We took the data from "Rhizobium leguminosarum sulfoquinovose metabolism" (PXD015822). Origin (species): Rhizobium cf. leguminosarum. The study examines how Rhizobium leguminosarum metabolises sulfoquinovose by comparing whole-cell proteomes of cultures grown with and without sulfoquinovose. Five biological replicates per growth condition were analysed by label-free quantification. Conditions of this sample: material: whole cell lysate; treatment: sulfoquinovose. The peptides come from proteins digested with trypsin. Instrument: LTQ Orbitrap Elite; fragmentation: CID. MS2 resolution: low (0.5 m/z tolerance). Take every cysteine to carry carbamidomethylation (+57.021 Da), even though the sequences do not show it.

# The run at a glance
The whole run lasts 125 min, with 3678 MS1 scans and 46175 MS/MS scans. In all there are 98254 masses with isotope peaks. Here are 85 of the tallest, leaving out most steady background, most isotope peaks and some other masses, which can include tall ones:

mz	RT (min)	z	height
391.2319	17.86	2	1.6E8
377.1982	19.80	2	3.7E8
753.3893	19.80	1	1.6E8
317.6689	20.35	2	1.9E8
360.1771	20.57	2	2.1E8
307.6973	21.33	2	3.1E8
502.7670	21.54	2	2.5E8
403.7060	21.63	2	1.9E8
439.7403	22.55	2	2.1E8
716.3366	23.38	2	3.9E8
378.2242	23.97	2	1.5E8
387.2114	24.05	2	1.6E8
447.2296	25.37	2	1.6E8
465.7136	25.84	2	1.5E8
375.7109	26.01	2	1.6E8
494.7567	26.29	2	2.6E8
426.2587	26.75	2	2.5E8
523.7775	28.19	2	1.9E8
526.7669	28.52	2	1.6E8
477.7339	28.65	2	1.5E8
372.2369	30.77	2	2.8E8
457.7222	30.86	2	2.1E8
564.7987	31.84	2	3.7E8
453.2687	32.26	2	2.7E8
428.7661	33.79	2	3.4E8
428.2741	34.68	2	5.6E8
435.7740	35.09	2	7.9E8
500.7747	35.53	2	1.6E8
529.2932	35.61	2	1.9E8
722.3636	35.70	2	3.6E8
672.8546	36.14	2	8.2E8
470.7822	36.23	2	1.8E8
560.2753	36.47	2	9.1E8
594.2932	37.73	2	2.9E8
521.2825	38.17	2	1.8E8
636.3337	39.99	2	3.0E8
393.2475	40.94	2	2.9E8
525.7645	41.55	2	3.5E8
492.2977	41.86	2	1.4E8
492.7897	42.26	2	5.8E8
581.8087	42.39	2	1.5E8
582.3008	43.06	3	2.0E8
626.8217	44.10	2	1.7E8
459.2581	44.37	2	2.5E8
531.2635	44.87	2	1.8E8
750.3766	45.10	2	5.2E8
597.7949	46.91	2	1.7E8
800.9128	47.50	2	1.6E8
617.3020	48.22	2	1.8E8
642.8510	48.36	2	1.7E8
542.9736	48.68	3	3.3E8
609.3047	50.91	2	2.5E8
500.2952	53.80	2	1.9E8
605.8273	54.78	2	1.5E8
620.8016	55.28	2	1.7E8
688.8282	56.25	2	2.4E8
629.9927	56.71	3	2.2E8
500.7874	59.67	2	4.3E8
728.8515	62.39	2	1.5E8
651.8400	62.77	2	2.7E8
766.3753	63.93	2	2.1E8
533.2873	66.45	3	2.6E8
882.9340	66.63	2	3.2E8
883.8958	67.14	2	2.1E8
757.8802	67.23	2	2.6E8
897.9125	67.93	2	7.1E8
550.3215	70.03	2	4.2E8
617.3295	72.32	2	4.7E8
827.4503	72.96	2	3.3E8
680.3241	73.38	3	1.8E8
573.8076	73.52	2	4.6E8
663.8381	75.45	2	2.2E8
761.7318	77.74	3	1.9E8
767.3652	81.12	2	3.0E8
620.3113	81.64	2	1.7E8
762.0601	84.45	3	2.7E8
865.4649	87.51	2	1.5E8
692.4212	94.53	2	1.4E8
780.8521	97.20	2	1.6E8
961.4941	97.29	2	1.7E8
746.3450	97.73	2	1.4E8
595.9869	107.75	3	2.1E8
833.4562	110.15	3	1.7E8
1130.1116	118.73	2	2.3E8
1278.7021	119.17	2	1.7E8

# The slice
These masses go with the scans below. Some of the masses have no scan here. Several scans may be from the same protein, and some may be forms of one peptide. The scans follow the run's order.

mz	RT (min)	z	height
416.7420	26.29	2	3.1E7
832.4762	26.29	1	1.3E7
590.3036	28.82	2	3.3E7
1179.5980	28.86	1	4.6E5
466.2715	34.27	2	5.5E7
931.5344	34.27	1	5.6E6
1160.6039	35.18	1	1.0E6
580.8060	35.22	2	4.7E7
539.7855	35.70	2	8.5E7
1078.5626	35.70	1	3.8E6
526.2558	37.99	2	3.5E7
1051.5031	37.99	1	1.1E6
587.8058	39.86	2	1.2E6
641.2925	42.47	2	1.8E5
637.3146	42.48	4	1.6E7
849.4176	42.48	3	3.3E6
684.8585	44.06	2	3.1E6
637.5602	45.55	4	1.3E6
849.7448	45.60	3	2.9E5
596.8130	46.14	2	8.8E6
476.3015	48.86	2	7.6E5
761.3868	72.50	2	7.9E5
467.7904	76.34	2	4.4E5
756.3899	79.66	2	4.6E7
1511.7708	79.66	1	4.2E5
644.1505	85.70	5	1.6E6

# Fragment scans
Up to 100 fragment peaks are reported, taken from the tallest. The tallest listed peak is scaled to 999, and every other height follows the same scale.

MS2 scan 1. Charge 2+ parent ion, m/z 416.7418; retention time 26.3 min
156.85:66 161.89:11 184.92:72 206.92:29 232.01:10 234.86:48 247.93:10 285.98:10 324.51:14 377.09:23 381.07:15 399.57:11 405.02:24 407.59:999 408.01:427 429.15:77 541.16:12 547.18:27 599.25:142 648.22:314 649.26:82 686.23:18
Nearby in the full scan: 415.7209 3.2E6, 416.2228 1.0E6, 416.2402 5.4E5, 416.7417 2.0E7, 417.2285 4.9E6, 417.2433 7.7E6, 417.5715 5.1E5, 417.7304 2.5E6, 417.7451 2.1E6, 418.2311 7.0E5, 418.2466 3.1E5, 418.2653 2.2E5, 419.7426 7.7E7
Assignments: 547.18: y5; 648.22: y6; 184.92: b2; 285.98: b3; 686.23: b7; 156.85: a2; 407.59: prec-18^2; 649.26: y6 M+1
Putative IDs:
* ALTEGLTK (95%)

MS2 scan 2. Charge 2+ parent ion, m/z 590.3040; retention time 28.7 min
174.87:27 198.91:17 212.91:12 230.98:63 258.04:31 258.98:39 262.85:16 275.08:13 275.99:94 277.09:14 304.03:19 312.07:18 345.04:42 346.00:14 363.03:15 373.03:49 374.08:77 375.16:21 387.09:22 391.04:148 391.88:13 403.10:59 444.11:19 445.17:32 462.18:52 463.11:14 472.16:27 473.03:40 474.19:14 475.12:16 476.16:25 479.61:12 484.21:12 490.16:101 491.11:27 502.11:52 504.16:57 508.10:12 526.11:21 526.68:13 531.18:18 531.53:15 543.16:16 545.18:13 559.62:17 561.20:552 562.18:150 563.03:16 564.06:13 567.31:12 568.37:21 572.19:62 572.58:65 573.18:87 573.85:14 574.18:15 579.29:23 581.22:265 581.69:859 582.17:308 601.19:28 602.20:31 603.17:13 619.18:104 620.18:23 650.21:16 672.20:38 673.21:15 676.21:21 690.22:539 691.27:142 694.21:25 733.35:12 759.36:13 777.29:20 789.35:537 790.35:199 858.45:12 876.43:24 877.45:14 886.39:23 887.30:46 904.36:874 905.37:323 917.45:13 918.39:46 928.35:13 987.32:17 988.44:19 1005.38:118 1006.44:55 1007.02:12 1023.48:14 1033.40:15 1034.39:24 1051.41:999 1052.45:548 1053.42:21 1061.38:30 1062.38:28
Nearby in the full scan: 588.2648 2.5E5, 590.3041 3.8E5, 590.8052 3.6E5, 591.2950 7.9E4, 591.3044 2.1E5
Assignments: 174.87: y1; 403.10: y3; 504.16: y4; 561.20: y5; 690.22: y6; 789.35: y7; 904.36: y8; 1051.41: y9; 526.11: y9^2; 275.99: b2; 391.04: b3; 490.16: b4; 619.18: b5; 676.21: b6; 777.29: b7; 876.43: b8; 1005.38: b9; 672.20: y6-18; 886.39: y8-18; 887.30: y8-17; 1034.39: y9-17; 258.04: b2-18; 258.98: b2-17; 373.03: b3-18; 374.08: b3-17; 472.16: b4-18; 601.19: b5-18; 602.20: b5-17; 462.18: a4; 581.22: prec-18^2; 582.17: prec-17^2; 375.16: b3-17 M+1; 391.88: b3 M+1; 491.11: b4 M+1; 562.18: y5 M+1; 603.17: b5-17 M+1; 620.18: b5 M+1; 691.27: y6 M+1; 790.35: y7 M+1; 877.45: b8 M+1; 905.37: y8 M+1; 1006.44: b9 M+1; 1052.45: y9 M+1
Putative IDs:
* KFDVEGTVER (99%)

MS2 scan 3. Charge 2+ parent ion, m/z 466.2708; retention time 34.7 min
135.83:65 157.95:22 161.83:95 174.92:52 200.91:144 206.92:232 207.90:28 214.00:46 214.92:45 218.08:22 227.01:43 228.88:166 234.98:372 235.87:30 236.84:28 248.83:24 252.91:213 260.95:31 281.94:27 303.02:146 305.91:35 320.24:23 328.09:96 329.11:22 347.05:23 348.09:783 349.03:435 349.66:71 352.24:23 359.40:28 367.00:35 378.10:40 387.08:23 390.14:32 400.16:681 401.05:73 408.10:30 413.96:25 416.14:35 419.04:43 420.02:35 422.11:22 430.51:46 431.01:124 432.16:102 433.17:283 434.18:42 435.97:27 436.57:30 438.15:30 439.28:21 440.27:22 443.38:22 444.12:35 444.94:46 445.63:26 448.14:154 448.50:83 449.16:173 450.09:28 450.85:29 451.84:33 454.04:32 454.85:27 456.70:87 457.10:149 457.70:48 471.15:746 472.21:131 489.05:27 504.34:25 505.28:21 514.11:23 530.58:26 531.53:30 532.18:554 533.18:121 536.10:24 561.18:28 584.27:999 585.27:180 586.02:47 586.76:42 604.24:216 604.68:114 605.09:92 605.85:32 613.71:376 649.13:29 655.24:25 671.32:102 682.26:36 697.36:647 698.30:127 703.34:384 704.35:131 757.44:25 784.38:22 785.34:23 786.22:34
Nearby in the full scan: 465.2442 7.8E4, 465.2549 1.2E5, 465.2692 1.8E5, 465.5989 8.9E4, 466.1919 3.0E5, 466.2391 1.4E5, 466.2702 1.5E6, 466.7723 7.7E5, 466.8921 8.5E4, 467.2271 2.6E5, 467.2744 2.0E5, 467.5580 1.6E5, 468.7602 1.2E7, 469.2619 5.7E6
Assignments: 303.02: y2; 400.16: y3; 471.15: y4; 584.27: y5; 697.36: y6; 234.98: b2; 348.09: b3; 532.18: b5; 157.95: y1-17; 206.92: a2; 433.17: a4; 457.10: prec-18^2; 401.05: y3 M+1; 472.21: y4 M+1; 533.18: b5 M+1; 585.27: y5 M+1; 698.30: y6 M+1
Putative IDs:
* AYILAPQR (99%)

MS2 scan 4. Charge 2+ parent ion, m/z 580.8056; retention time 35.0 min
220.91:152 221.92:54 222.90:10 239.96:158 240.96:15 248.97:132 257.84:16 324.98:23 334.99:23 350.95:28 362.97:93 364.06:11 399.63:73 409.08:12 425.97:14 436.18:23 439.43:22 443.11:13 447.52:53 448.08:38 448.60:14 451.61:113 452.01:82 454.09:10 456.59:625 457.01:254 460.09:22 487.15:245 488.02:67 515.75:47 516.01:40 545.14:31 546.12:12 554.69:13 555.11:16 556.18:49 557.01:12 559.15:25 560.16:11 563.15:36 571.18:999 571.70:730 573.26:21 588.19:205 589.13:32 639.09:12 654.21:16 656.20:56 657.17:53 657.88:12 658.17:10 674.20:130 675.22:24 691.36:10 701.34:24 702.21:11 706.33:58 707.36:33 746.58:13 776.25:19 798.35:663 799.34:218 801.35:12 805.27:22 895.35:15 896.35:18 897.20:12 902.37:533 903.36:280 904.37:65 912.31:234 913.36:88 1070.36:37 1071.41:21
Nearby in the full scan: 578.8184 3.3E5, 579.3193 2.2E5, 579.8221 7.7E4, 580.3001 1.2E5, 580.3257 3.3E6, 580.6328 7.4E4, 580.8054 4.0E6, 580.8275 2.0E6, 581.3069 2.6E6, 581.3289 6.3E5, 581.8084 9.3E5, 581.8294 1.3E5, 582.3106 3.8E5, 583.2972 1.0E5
Assignments: 487.15: y4; 588.19: y5; 701.34: y6; 798.35: y7; 399.63: y7^2; 912.31: y8; 456.59: y8^2; 248.97: b2; 362.97: b3; 460.09: b4; 573.26: b5; 674.20: b6; 556.18: b5-17; 656.20: b6-18; 220.91: a2; 334.99: a3; 545.14: a5; 571.70: prec-18^2; 364.06: b3 M+1; 488.02: y4 M+1; 557.01: b5-17 M+1; 589.13: y5 M+1; 675.22: b6 M+1; 702.21: y6 M+1; 799.34: y7 M+1; 913.36: y8 M+1
Putative IDs:
* TFNPITPSQR (98%)

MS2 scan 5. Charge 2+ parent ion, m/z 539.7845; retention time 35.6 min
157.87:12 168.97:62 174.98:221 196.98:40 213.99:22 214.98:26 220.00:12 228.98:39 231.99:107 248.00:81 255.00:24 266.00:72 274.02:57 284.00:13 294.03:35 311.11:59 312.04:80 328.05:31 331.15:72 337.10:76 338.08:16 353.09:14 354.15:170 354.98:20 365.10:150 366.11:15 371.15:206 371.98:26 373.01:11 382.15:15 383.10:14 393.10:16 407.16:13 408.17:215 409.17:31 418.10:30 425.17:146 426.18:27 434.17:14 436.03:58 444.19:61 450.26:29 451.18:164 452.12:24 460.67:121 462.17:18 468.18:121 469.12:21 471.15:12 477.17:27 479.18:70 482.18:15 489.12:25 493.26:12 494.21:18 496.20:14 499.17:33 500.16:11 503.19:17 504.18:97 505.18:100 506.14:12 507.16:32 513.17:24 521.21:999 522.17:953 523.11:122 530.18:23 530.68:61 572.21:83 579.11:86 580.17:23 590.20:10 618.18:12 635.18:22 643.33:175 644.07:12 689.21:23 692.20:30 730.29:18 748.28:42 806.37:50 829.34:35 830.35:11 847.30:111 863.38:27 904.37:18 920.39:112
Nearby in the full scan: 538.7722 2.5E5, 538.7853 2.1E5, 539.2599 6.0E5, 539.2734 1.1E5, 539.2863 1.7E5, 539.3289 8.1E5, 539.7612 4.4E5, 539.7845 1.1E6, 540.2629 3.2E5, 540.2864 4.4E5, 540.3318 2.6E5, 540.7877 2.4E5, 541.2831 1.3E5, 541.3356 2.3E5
Assignments: 174.98: y1; 231.99: y2; 331.15: y3; 444.19: y4; 572.21: y5; 643.33: y6; 806.37: y7; 863.38: y8; 920.39: y9; 460.67: y9^2; 436.03: b5; 507.16: b6; 635.18: b7; 748.28: b8; 847.30: b9; 213.99: y2-18; 214.98: y2-17; 255.00: b4-18; 418.10: b5-18; 489.12: b6-18; 829.34: b9-18; 530.68: prec-18^2
Putative IDs:
* SAGGYAQLVGR (99%)

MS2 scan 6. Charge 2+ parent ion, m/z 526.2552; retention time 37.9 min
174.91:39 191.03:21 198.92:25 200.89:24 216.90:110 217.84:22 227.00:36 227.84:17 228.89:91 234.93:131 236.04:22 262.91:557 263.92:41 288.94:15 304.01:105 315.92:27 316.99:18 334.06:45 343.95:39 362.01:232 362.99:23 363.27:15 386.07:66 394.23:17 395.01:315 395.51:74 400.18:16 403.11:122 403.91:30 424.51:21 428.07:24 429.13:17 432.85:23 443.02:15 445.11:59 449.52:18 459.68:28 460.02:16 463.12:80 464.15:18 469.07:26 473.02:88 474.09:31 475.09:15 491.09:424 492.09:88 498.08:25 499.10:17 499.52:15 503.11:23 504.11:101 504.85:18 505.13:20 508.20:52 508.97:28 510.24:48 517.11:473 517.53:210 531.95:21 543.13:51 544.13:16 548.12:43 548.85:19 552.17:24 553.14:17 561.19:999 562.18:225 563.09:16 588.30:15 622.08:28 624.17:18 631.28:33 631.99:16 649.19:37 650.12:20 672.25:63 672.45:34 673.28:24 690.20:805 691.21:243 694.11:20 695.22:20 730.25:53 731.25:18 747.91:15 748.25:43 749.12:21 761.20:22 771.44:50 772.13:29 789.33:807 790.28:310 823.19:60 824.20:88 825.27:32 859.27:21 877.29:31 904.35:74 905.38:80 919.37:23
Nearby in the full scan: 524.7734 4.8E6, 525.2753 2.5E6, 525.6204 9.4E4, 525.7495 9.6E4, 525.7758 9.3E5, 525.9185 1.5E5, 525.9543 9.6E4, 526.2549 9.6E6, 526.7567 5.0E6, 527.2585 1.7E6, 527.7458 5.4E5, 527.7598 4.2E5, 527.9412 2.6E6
Relative to scan 2, this peptide measures about 128.10 Da lighter. Shared peaks include scan 2's y1, y3, y4, y5, y6, y7 and y8. Shifted by that mass: scan 2's b3 to 262.91 (b2 here), b4 to 362.01 (b3 here), b5 to 491.09 (b4 here), b6 to 548.12 (b5 here), b7 to 649.19 (b6 here).
Assignments: 174.91: y1; 304.01: y2; 403.11: y3; 504.11: y4; 561.19: y5; 690.20: y6; 789.33: y7; 395.01: y7^2; 904.35: y8; 262.91: b2; 362.01: b3; 491.09: b4; 548.12: b5; 649.19: b6; 748.25: b7; 877.29: b8; 543.13: y5-18; 672.25: y6-18; 343.95: b3-18; 473.02: b4-18; 730.25: b7-18; 859.27: b8-18; 234.93: a2; 334.06: a3; 463.12: a4; 517.11: prec-18^2; 362.99: b3 M+1; 474.09: b4-18 M+1; 492.09: b4 M+1; 562.18: y5 M+1; 650.12: b6 M+1; 691.21: y6 M+1; 731.25: b7-18 M+1; 749.12: b7 M+1; 790.28: y7 M+1
Putative IDs:
* FDVEGTVER (99%)

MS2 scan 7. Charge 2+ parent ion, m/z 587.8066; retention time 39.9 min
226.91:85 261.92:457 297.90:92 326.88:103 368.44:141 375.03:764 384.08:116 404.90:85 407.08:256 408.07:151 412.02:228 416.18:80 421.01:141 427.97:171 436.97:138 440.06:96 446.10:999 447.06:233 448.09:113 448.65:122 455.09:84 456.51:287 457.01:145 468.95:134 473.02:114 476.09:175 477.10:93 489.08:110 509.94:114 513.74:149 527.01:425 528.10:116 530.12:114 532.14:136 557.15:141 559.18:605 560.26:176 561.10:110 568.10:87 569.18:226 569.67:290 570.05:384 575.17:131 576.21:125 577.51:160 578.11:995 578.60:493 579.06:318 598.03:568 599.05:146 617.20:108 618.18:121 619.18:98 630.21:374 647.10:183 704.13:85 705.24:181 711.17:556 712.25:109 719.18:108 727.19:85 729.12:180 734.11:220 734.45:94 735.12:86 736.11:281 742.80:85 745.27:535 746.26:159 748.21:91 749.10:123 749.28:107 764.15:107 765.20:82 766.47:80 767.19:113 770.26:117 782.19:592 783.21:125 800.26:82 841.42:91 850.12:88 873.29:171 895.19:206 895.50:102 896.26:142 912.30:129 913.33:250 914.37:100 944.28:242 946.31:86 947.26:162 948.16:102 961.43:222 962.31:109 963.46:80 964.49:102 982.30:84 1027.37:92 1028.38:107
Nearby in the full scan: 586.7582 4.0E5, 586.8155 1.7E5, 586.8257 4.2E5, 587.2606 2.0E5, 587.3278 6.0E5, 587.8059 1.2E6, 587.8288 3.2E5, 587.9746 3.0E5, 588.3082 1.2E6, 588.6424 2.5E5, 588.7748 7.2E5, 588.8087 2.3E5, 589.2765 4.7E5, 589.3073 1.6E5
Assignments: 261.92: y2; 375.03: y3; 446.10: y4; 559.18: y5; 630.21: y6; 745.27: y7; 873.29: y8; 944.28: y9; 729.12: b7; 800.26: b8; 913.33: b9; 1027.37: y10-18; 1028.38: y10-17; 412.02: b4-18; 527.01: b5-18; 711.17: b7-18; 782.19: b8-18; 982.30: b10-18; 578.60: prec-18^2; 447.06: y4 M+1; 528.10: b5-18 M+1; 560.26: y5 M+1; 712.25: b7-18 M+1; 746.26: y7 M+1; 914.37: b9 M+1
Putative IDs:
* ETAQDALALSR (99%)

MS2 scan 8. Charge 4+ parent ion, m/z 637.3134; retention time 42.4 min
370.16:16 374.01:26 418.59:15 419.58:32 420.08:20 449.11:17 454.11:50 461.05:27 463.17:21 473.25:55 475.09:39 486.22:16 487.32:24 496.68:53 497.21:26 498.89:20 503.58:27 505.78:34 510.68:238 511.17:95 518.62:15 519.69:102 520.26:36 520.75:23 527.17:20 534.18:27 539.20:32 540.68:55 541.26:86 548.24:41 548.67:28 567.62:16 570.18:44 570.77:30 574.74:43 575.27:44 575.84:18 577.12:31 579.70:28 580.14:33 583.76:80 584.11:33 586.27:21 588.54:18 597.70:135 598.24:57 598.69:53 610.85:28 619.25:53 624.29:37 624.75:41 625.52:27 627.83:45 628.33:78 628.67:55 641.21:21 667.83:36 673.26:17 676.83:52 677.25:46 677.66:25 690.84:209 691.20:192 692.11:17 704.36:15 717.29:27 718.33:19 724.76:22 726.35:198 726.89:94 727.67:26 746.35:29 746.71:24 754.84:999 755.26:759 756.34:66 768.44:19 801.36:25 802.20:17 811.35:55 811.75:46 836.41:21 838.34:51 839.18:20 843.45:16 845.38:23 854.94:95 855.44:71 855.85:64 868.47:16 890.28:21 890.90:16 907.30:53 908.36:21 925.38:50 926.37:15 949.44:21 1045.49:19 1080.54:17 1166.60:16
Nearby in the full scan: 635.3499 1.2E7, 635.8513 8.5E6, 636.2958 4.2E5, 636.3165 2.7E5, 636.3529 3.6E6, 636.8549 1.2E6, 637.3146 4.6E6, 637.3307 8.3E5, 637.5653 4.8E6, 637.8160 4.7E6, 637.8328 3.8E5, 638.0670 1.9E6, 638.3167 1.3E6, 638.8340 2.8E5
Assignments: 597.70: y11^2; 690.84: y13^2; 726.35: y14^2; 754.84: y15^2; 854.94: y17^2; 838.34: b8; 925.38: b9; 519.69: b10^2; 583.76: b12^2; 541.26: y10^2 or y16^3; 839.18: b8 M+1; 926.37: b9 M+1
Putative IDs:
* LVHGSCLASIGAVSNPDHANINDGK (99%)

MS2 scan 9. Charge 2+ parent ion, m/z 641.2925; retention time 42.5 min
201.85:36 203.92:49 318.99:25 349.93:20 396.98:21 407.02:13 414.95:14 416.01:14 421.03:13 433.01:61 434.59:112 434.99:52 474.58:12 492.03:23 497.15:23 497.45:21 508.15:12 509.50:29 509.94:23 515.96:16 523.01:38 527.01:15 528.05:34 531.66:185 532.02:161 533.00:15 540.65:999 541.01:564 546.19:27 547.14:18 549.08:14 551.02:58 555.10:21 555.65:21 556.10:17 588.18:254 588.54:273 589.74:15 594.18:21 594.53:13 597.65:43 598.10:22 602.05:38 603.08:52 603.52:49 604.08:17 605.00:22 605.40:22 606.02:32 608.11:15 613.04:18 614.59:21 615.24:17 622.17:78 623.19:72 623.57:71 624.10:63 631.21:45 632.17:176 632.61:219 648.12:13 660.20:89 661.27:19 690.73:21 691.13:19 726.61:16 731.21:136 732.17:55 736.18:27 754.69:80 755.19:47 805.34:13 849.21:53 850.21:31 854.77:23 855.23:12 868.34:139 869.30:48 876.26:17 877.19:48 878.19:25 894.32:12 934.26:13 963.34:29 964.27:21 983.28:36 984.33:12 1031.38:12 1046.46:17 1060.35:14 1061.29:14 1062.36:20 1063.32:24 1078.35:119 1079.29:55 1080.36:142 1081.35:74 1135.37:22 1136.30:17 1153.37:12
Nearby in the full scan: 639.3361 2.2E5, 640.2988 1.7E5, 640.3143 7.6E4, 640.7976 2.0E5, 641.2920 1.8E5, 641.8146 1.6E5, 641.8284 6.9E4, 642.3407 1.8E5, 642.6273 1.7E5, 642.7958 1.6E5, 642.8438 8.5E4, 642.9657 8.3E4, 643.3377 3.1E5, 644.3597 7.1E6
Assignments: 203.92: y2; 318.99: y3; 433.01: y4; 546.19: y5; 660.20: y6; 731.21: y7; 868.34: y8; 434.59: y8^2; 983.28: y9; 1080.36: y10; 540.65: y10^2; 597.65: y11^2; 551.02: b5; 622.17: b6; 736.18: b7; 849.21: b8; 963.34: b9; 1078.35: b10; 1135.37: b11; 528.05: y5-18; 1063.32: y10-17; 531.66: y10-18^2; 588.54: y11-18^2; 396.98: b4-17; 605.00: b6-17; 523.01: a5; 594.18: a6; 632.17: prec-18^2; 661.27: y6 M+1; 732.17: y7 M+1; 869.30: y8 M+1; 964.27: b9 M+1; 984.33: y9 M+1; 1079.29: b10 M+1; 1081.35: y10 M+1; 1136.30: b11 M+1
Putative IDs:
* SNPDHANINDGK (99%)

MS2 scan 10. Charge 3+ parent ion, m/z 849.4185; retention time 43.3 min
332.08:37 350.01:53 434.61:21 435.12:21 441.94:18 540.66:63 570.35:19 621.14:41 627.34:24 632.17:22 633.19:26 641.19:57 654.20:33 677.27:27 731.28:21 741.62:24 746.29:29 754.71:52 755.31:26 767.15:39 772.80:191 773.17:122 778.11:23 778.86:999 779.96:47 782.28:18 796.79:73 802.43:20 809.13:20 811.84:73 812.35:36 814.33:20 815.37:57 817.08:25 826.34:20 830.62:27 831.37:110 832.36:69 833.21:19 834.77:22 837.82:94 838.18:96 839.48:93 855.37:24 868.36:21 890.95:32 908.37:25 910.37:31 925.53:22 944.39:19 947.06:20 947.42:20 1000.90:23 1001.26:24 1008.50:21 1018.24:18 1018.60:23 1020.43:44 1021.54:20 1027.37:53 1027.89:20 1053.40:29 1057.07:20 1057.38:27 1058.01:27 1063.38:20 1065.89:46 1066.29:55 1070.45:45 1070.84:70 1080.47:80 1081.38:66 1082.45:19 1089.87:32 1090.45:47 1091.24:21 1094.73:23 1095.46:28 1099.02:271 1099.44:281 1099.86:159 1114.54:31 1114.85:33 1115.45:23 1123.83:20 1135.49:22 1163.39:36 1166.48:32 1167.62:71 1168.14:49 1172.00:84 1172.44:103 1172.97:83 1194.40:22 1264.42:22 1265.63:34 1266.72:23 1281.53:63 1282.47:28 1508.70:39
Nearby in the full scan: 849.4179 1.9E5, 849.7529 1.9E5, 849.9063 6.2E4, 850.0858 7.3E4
Against scan 9, the neutral mass is about 1264.66 Da heavier. The peaks in common include that scan's y7, y8 and y10.
Assignments: 731.28: y7; 868.36: y8; 1080.47: y10; 1194.40: y11; 1281.53: y12; 1508.70: y15; 947.06: y19^2; 1070.45: y21^2; 1099.44: y22^2; 1167.62: y23^2; 778.86: y23^3; 654.20: b6; 838.18: b8; 925.53: b9; 1095.46: b11; 1166.48: b12; 1265.63: b13; 1114.54: b22^2; 1172.44: b23^2; 772.80: y23-18^3; 831.37: b17-17^2 or b17-18^2; 1081.38: y10 M+1; 1266.72: b13 M+1; 1282.47: y12 M+1
Putative IDs:
* LVHGSCLASIGAVSNPDHANINDGK (99%)

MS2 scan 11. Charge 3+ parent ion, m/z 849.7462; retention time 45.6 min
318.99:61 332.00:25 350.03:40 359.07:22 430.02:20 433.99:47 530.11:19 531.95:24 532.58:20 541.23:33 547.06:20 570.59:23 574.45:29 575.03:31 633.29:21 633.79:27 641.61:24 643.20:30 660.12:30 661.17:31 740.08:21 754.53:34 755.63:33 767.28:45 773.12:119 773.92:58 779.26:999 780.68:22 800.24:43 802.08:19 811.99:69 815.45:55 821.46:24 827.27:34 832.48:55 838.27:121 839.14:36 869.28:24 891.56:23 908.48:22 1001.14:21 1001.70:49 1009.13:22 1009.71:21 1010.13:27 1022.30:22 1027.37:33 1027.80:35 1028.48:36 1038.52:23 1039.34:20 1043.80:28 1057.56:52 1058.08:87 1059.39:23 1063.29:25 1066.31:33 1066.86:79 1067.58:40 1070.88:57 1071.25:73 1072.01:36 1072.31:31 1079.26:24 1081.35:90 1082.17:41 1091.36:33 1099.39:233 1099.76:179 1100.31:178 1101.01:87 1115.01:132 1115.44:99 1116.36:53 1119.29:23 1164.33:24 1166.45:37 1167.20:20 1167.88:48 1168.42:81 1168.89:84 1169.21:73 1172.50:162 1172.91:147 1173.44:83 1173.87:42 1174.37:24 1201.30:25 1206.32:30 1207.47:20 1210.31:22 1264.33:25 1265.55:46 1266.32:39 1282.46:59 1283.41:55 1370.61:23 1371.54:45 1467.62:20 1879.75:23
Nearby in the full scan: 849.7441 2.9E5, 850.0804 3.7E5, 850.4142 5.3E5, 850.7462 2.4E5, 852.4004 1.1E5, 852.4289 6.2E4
Compared with scan 10, the neutral mass is about 0.98 Da heavier. The peaks in common include that scan's b8, b12, b13, b22^2, b23^2, y21^2, y22^2 and y23^3.
Assignments: 318.99: y3; 433.99: y4; 547.06: y5; 661.17: y6; 869.28: y8; 1081.35: y10; 1282.46: y12; 1027.37: y20^2; 1070.88: y21^2; 1099.39: y22^2; 1168.42: y23^2; 779.26: y23^3; 350.03: b3; 767.28: b7; 838.27: b8; 1038.52: b10; 1166.45: b12; 1265.55: b13; 908.48: b18^2; 1057.56: b21^2; 1115.01: b22^2; 1172.50: b23^2; 643.20: y6-18; 773.12: y23-18^3 or b16-18^2; 839.14: b8 M+1; 1082.17: y10 M+1; 1283.41: y12 M+1
Putative IDs:
* LVHGSCLASIGAVSNPDHANIN[Deamidated]DGK (90%)
* LVHGSCLASIGAVSNPDHAN[Deamidated]INDGK (5%)
These differ only in where the modification sits.

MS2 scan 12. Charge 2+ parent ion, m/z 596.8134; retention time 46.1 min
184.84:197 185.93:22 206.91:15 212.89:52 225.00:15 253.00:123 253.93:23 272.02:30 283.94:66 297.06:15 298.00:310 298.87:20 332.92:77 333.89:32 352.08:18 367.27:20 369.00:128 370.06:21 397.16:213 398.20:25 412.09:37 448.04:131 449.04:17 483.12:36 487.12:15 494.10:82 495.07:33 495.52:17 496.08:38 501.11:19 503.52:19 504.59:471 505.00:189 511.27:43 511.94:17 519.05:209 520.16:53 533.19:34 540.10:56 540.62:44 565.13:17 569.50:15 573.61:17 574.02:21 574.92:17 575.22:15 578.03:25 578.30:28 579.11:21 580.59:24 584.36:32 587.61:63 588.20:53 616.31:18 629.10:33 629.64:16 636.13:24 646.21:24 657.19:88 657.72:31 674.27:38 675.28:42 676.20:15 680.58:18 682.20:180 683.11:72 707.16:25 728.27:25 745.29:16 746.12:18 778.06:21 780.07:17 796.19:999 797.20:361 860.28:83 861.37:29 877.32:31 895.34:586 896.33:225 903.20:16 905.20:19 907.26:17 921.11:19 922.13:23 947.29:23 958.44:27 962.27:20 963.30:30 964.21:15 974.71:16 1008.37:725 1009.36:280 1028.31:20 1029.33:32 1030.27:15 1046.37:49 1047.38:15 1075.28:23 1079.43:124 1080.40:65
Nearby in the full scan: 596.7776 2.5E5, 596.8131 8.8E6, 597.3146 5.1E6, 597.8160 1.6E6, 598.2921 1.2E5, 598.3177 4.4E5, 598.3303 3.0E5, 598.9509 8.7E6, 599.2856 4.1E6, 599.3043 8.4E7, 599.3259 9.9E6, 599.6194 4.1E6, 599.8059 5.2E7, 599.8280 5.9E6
Assignments: 448.04: y4; 519.05: y5; 682.20: y6; 796.19: y7; 895.34: y8; 1008.37: y9; 504.59: y9^2; 1079.43: y10; 540.10: y10^2; 184.84: b2; 298.00: b3; 397.16: b4; 511.27: b5; 674.27: b6; 860.28: b8; 1046.37: b10; 877.32: y8-18; 494.10: b5-17; 657.19: b6-17; 728.27: b7-17; 1029.33: b10-17; 369.00: a4; 646.21: a6; 587.61: prec-18^2; 398.20: b4 M+1; 449.04: y4 M+1; 495.07: b5-17 M+1; 520.16: y5 M+1; 683.11: y6 M+1; 797.20: y7 M+1; 861.37: b8 M+1; 896.33: y8 M+1; 1009.36: y9 M+1; 1030.27: b10-17 M+1; 1047.38: b10 M+1; 1080.40: y10 M+1
Putative IDs:
* IALVNYADGEK (99%)

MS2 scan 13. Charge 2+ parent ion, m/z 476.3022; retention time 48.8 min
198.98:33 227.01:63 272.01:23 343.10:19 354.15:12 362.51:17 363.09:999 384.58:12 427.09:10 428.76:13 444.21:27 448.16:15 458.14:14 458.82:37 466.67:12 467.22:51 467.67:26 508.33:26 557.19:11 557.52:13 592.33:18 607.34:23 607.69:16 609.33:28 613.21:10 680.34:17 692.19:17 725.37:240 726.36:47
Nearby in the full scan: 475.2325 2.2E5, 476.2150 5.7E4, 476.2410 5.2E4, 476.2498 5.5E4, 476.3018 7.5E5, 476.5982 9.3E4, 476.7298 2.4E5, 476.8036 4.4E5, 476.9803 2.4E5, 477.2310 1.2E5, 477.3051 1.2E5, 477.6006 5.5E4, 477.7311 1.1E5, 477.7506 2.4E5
Assignments: 272.01: y2; 444.21: y4; 725.37: y7; 363.09: y7^2; 227.01: b2; 508.33: b5; 609.33: b6; 198.98: a2; 467.22: prec-18^2; 726.36: y7 M+1
Putative IDs:
* ILPALTAPR (99%)

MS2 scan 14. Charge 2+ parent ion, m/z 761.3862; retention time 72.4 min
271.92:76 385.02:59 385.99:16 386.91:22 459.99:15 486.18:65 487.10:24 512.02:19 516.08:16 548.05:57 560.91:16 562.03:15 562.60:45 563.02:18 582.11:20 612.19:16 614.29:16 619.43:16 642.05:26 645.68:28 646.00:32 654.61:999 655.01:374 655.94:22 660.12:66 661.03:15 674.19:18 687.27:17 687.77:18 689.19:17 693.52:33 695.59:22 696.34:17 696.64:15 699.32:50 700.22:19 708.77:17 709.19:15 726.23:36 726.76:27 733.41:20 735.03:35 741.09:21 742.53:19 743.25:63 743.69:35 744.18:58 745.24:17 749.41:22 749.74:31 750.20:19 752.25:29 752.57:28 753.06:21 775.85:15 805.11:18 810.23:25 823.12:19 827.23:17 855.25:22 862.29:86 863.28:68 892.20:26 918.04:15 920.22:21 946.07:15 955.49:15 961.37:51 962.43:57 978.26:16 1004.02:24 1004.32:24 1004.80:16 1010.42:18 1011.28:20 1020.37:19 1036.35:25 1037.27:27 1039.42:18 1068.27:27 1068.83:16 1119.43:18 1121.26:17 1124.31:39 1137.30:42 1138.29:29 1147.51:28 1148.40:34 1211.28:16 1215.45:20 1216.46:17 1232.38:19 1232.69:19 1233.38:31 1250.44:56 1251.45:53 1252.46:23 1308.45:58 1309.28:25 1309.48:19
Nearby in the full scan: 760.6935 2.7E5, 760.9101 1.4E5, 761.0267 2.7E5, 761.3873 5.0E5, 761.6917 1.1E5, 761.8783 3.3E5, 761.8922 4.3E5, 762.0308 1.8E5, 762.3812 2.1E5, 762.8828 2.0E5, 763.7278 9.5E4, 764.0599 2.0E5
Assignments: 271.92: y2; 385.02: y3; 486.18: y4; 699.32: y6; 862.29: y7; 961.37: y8; 1147.51: y9; 660.12: b6; 1036.35: b9; 1137.30: b10; 1250.44: b11; 642.05: b6-18; 920.22: b8-17; 1233.38: b11-17; 752.25: prec-18^2; 385.99: y3 M+1; 487.10: y4 M+1; 661.03: b6 M+1; 700.22: y6 M+1; 1138.29: b10 M+1; 1251.45: b11 M+1
Putative IDs:
* TSGEWVYNVTLPR (90%)

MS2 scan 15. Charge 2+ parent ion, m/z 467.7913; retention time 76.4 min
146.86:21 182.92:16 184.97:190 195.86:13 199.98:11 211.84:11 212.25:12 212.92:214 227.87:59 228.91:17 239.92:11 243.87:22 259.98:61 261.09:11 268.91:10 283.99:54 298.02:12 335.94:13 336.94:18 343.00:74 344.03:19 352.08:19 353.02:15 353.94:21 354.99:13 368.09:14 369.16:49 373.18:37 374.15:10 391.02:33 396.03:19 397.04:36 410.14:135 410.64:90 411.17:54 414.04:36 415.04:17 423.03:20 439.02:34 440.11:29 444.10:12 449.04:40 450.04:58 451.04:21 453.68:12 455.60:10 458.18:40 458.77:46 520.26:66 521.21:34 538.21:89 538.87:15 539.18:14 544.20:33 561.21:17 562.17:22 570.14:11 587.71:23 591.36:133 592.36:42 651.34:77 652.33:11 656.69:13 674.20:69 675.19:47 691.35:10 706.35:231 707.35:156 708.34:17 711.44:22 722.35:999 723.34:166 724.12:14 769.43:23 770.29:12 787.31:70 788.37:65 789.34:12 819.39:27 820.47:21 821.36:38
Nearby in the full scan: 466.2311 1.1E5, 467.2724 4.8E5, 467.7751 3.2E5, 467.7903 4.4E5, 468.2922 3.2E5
Assignments: 391.02: y3; 538.21: y4; 651.34: y5; 722.35: y6; 821.36: y7; 212.92: b2; 544.20: b5; 788.37: b7; 373.18: y3-18; 184.97: a2; 369.16: a4; 652.33: y5 M+1; 723.34: y6 M+1; 789.34: b7 M+1
Putative IDs:
* IVALFFPK (99%)

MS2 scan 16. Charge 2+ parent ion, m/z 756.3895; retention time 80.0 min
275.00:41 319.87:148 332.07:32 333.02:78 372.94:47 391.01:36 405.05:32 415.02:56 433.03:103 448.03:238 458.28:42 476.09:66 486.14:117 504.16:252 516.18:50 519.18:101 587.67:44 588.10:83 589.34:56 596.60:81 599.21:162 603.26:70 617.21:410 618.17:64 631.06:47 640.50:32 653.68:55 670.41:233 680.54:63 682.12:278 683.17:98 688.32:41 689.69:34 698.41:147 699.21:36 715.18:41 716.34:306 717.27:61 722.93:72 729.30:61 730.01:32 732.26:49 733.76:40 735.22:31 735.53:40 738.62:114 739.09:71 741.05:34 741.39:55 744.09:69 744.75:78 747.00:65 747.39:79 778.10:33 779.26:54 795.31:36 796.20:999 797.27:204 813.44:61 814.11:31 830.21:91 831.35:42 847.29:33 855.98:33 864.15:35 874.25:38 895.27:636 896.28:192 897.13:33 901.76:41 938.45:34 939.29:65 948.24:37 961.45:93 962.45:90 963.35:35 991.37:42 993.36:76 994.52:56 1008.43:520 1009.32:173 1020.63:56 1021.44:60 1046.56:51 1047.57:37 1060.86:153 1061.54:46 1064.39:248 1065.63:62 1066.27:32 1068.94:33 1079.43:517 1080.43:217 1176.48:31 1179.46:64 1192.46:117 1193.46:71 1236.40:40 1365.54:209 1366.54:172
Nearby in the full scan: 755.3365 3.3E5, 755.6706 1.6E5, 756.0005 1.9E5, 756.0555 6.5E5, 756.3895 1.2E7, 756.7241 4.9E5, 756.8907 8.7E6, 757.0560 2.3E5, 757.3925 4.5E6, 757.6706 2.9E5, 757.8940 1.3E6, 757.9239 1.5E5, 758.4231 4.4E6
Compared with scan 12, the neutral mass is about 319.15 Da heavier. The peaks in common include scan 12's y4, y5, y6, y7, y8, y9 and y10. Moved by the same mass: that scan's b2 to 504.16 (b5 here), b3 to 617.21 (b6 here), b4 to 716.34 (b7 here), b5 to 830.21 (b8 here), b6 to 993.36 (b9 here).
Assignments: 333.02: y3; 448.03: y4; 519.18: y5; 682.12: y6; 796.20: y7; 895.27: y8; 1008.43: y9; 1079.43: y10; 1192.46: y11; 596.60: y11^2; 670.41: y12^2; 319.87: b3; 433.03: b4; 504.16: b5; 617.21: b6; 716.34: b7; 830.21: b8; 993.36: b9; 1064.39: b10; 1179.46: b11; 1236.40: b12; 1365.54: b13; 778.10: y7-18; 779.26: y7-17; 991.37: y9-17; 415.02: b4-18; 486.14: b5-18; 599.21: b6-18; 405.05: a4; 476.09: a5; 688.32: a7; 618.17: b6 M+1; 683.17: y6 M+1; 717.27: b7 M+1; 797.27: y7 M+1; 831.35: b8 M+1; 896.28: y8 M+1; 994.52: b9 M+1; 1009.32: y9 M+1; 1080.43: y10 M+1; 1193.46: y11 M+1; 1366.54: b13 M+1
Putative IDs:
* TAFIALVNYADGEK (99%)

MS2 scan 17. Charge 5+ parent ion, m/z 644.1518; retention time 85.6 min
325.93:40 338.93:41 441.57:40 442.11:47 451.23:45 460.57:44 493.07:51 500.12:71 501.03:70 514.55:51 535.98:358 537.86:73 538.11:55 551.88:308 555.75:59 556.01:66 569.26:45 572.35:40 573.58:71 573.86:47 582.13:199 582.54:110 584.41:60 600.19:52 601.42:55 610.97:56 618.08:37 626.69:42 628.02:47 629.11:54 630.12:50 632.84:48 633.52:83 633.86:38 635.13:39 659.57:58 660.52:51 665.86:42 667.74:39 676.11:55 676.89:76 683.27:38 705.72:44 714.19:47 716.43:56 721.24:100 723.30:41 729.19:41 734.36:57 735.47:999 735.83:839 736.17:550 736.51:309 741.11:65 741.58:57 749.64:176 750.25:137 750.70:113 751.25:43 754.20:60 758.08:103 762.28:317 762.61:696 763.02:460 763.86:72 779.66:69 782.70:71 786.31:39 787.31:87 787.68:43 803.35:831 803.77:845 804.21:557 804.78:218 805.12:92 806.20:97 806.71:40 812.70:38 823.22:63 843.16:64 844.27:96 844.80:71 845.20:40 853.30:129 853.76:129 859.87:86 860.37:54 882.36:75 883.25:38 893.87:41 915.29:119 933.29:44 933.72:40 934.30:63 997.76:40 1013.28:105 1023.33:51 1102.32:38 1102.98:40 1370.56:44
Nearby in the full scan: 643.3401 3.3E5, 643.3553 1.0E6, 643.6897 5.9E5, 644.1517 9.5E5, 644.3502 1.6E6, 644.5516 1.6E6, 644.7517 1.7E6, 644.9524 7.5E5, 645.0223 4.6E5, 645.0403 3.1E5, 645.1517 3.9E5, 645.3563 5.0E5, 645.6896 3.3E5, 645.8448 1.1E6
Assignments: 633.52: y11^2; 803.77: y15^2; 535.98: y15^3; 859.87: y16^2; 735.47: y20^3; 882.36: b9; 1013.28: b10; 750.25: b14^2; 806.20: b15^2; 883.25: b9 M+1
Putative IDs:
* AVDVKPGNTMPLQFIPVGSIIHNVEMKPGK (45%)

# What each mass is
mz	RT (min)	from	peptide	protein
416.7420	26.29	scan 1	ALTEGLTK	rplB
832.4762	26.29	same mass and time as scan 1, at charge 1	ALTEGLTK	rplB
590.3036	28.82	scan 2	KFDVEGTVER	rplB
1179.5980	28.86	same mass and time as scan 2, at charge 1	KFDVEGTVER	rplB
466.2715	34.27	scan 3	AYILAPQR	rplB
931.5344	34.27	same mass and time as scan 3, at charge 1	AYILAPQR	rplB
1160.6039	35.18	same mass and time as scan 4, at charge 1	TFNPITPSQR	rplB
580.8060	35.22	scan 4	TFNPITPSQR	rplB
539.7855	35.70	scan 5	SAGGYAQLVGR	rplB
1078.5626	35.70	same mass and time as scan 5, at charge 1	SAGGYAQLVGR	rplB
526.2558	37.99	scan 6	FDVEGTVER	rplB
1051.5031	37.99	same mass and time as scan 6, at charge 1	FDVEGTVER	rplB
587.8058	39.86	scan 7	ETAQDALALSR	histidine kinase (A0A7Y2R1H8)
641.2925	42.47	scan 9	SNPDHANINDGK	rplB
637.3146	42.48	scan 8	LVHGSCLASIGAVSNPDHANINDGK	rplB
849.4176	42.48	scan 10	LVHGSCLASIGAVSNPDHANINDGK	rplB
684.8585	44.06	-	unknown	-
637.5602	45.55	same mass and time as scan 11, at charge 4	LVHGSCLASIGAVSNPDHANIN[Deamidated]DGK (site uncertain)	rplB
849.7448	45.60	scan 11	LVHGSCLASIGAVSNPDHANIN[Deamidated]DGK (site uncertain)	rplB
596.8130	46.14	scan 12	IALVNYADGEK	rplB
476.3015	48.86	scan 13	ILPALTAPR	histidine kinase (A0A7Y2R1H8)
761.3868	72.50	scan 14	TSGEWVYNVTLPR	histidine kinase (A0A7Y2R1H8)
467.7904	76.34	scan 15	IVALFFPK	histidine kinase (A0A7Y2R1H8)
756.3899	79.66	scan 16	TAFIALVNYADGEK	rplB
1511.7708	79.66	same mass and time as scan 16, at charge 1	TAFIALVNYADGEK	rplB
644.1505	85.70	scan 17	AVDVKPGNTMPLQFIPVGSIIHNVEMKPGK (only a guess)	rplB, if the peptide is right

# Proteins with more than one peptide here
- Scans 1, 2, 3, 4, 5, 6, 8, 9, 10, 11, 12 and 16: 10 peptides of Large ribosomal subunit protein uL2 (rplB, B5ZYT8, Rhizobium leguminosarum). These scans cover residues 5-14, 32-39, 71-80, 88-109, 158-168 and 184-208 of its 278 residues. Scan 17 may belong here too.
- Scans 7, 13, 14 and 15: 4 peptides of histidine kinase (HLI17_04565, A0A7Y2R1H8, Rhizobium laguerreae). These scans cover residues 3-10, 50-60, 154-166 and 226-234 of its 551 residues.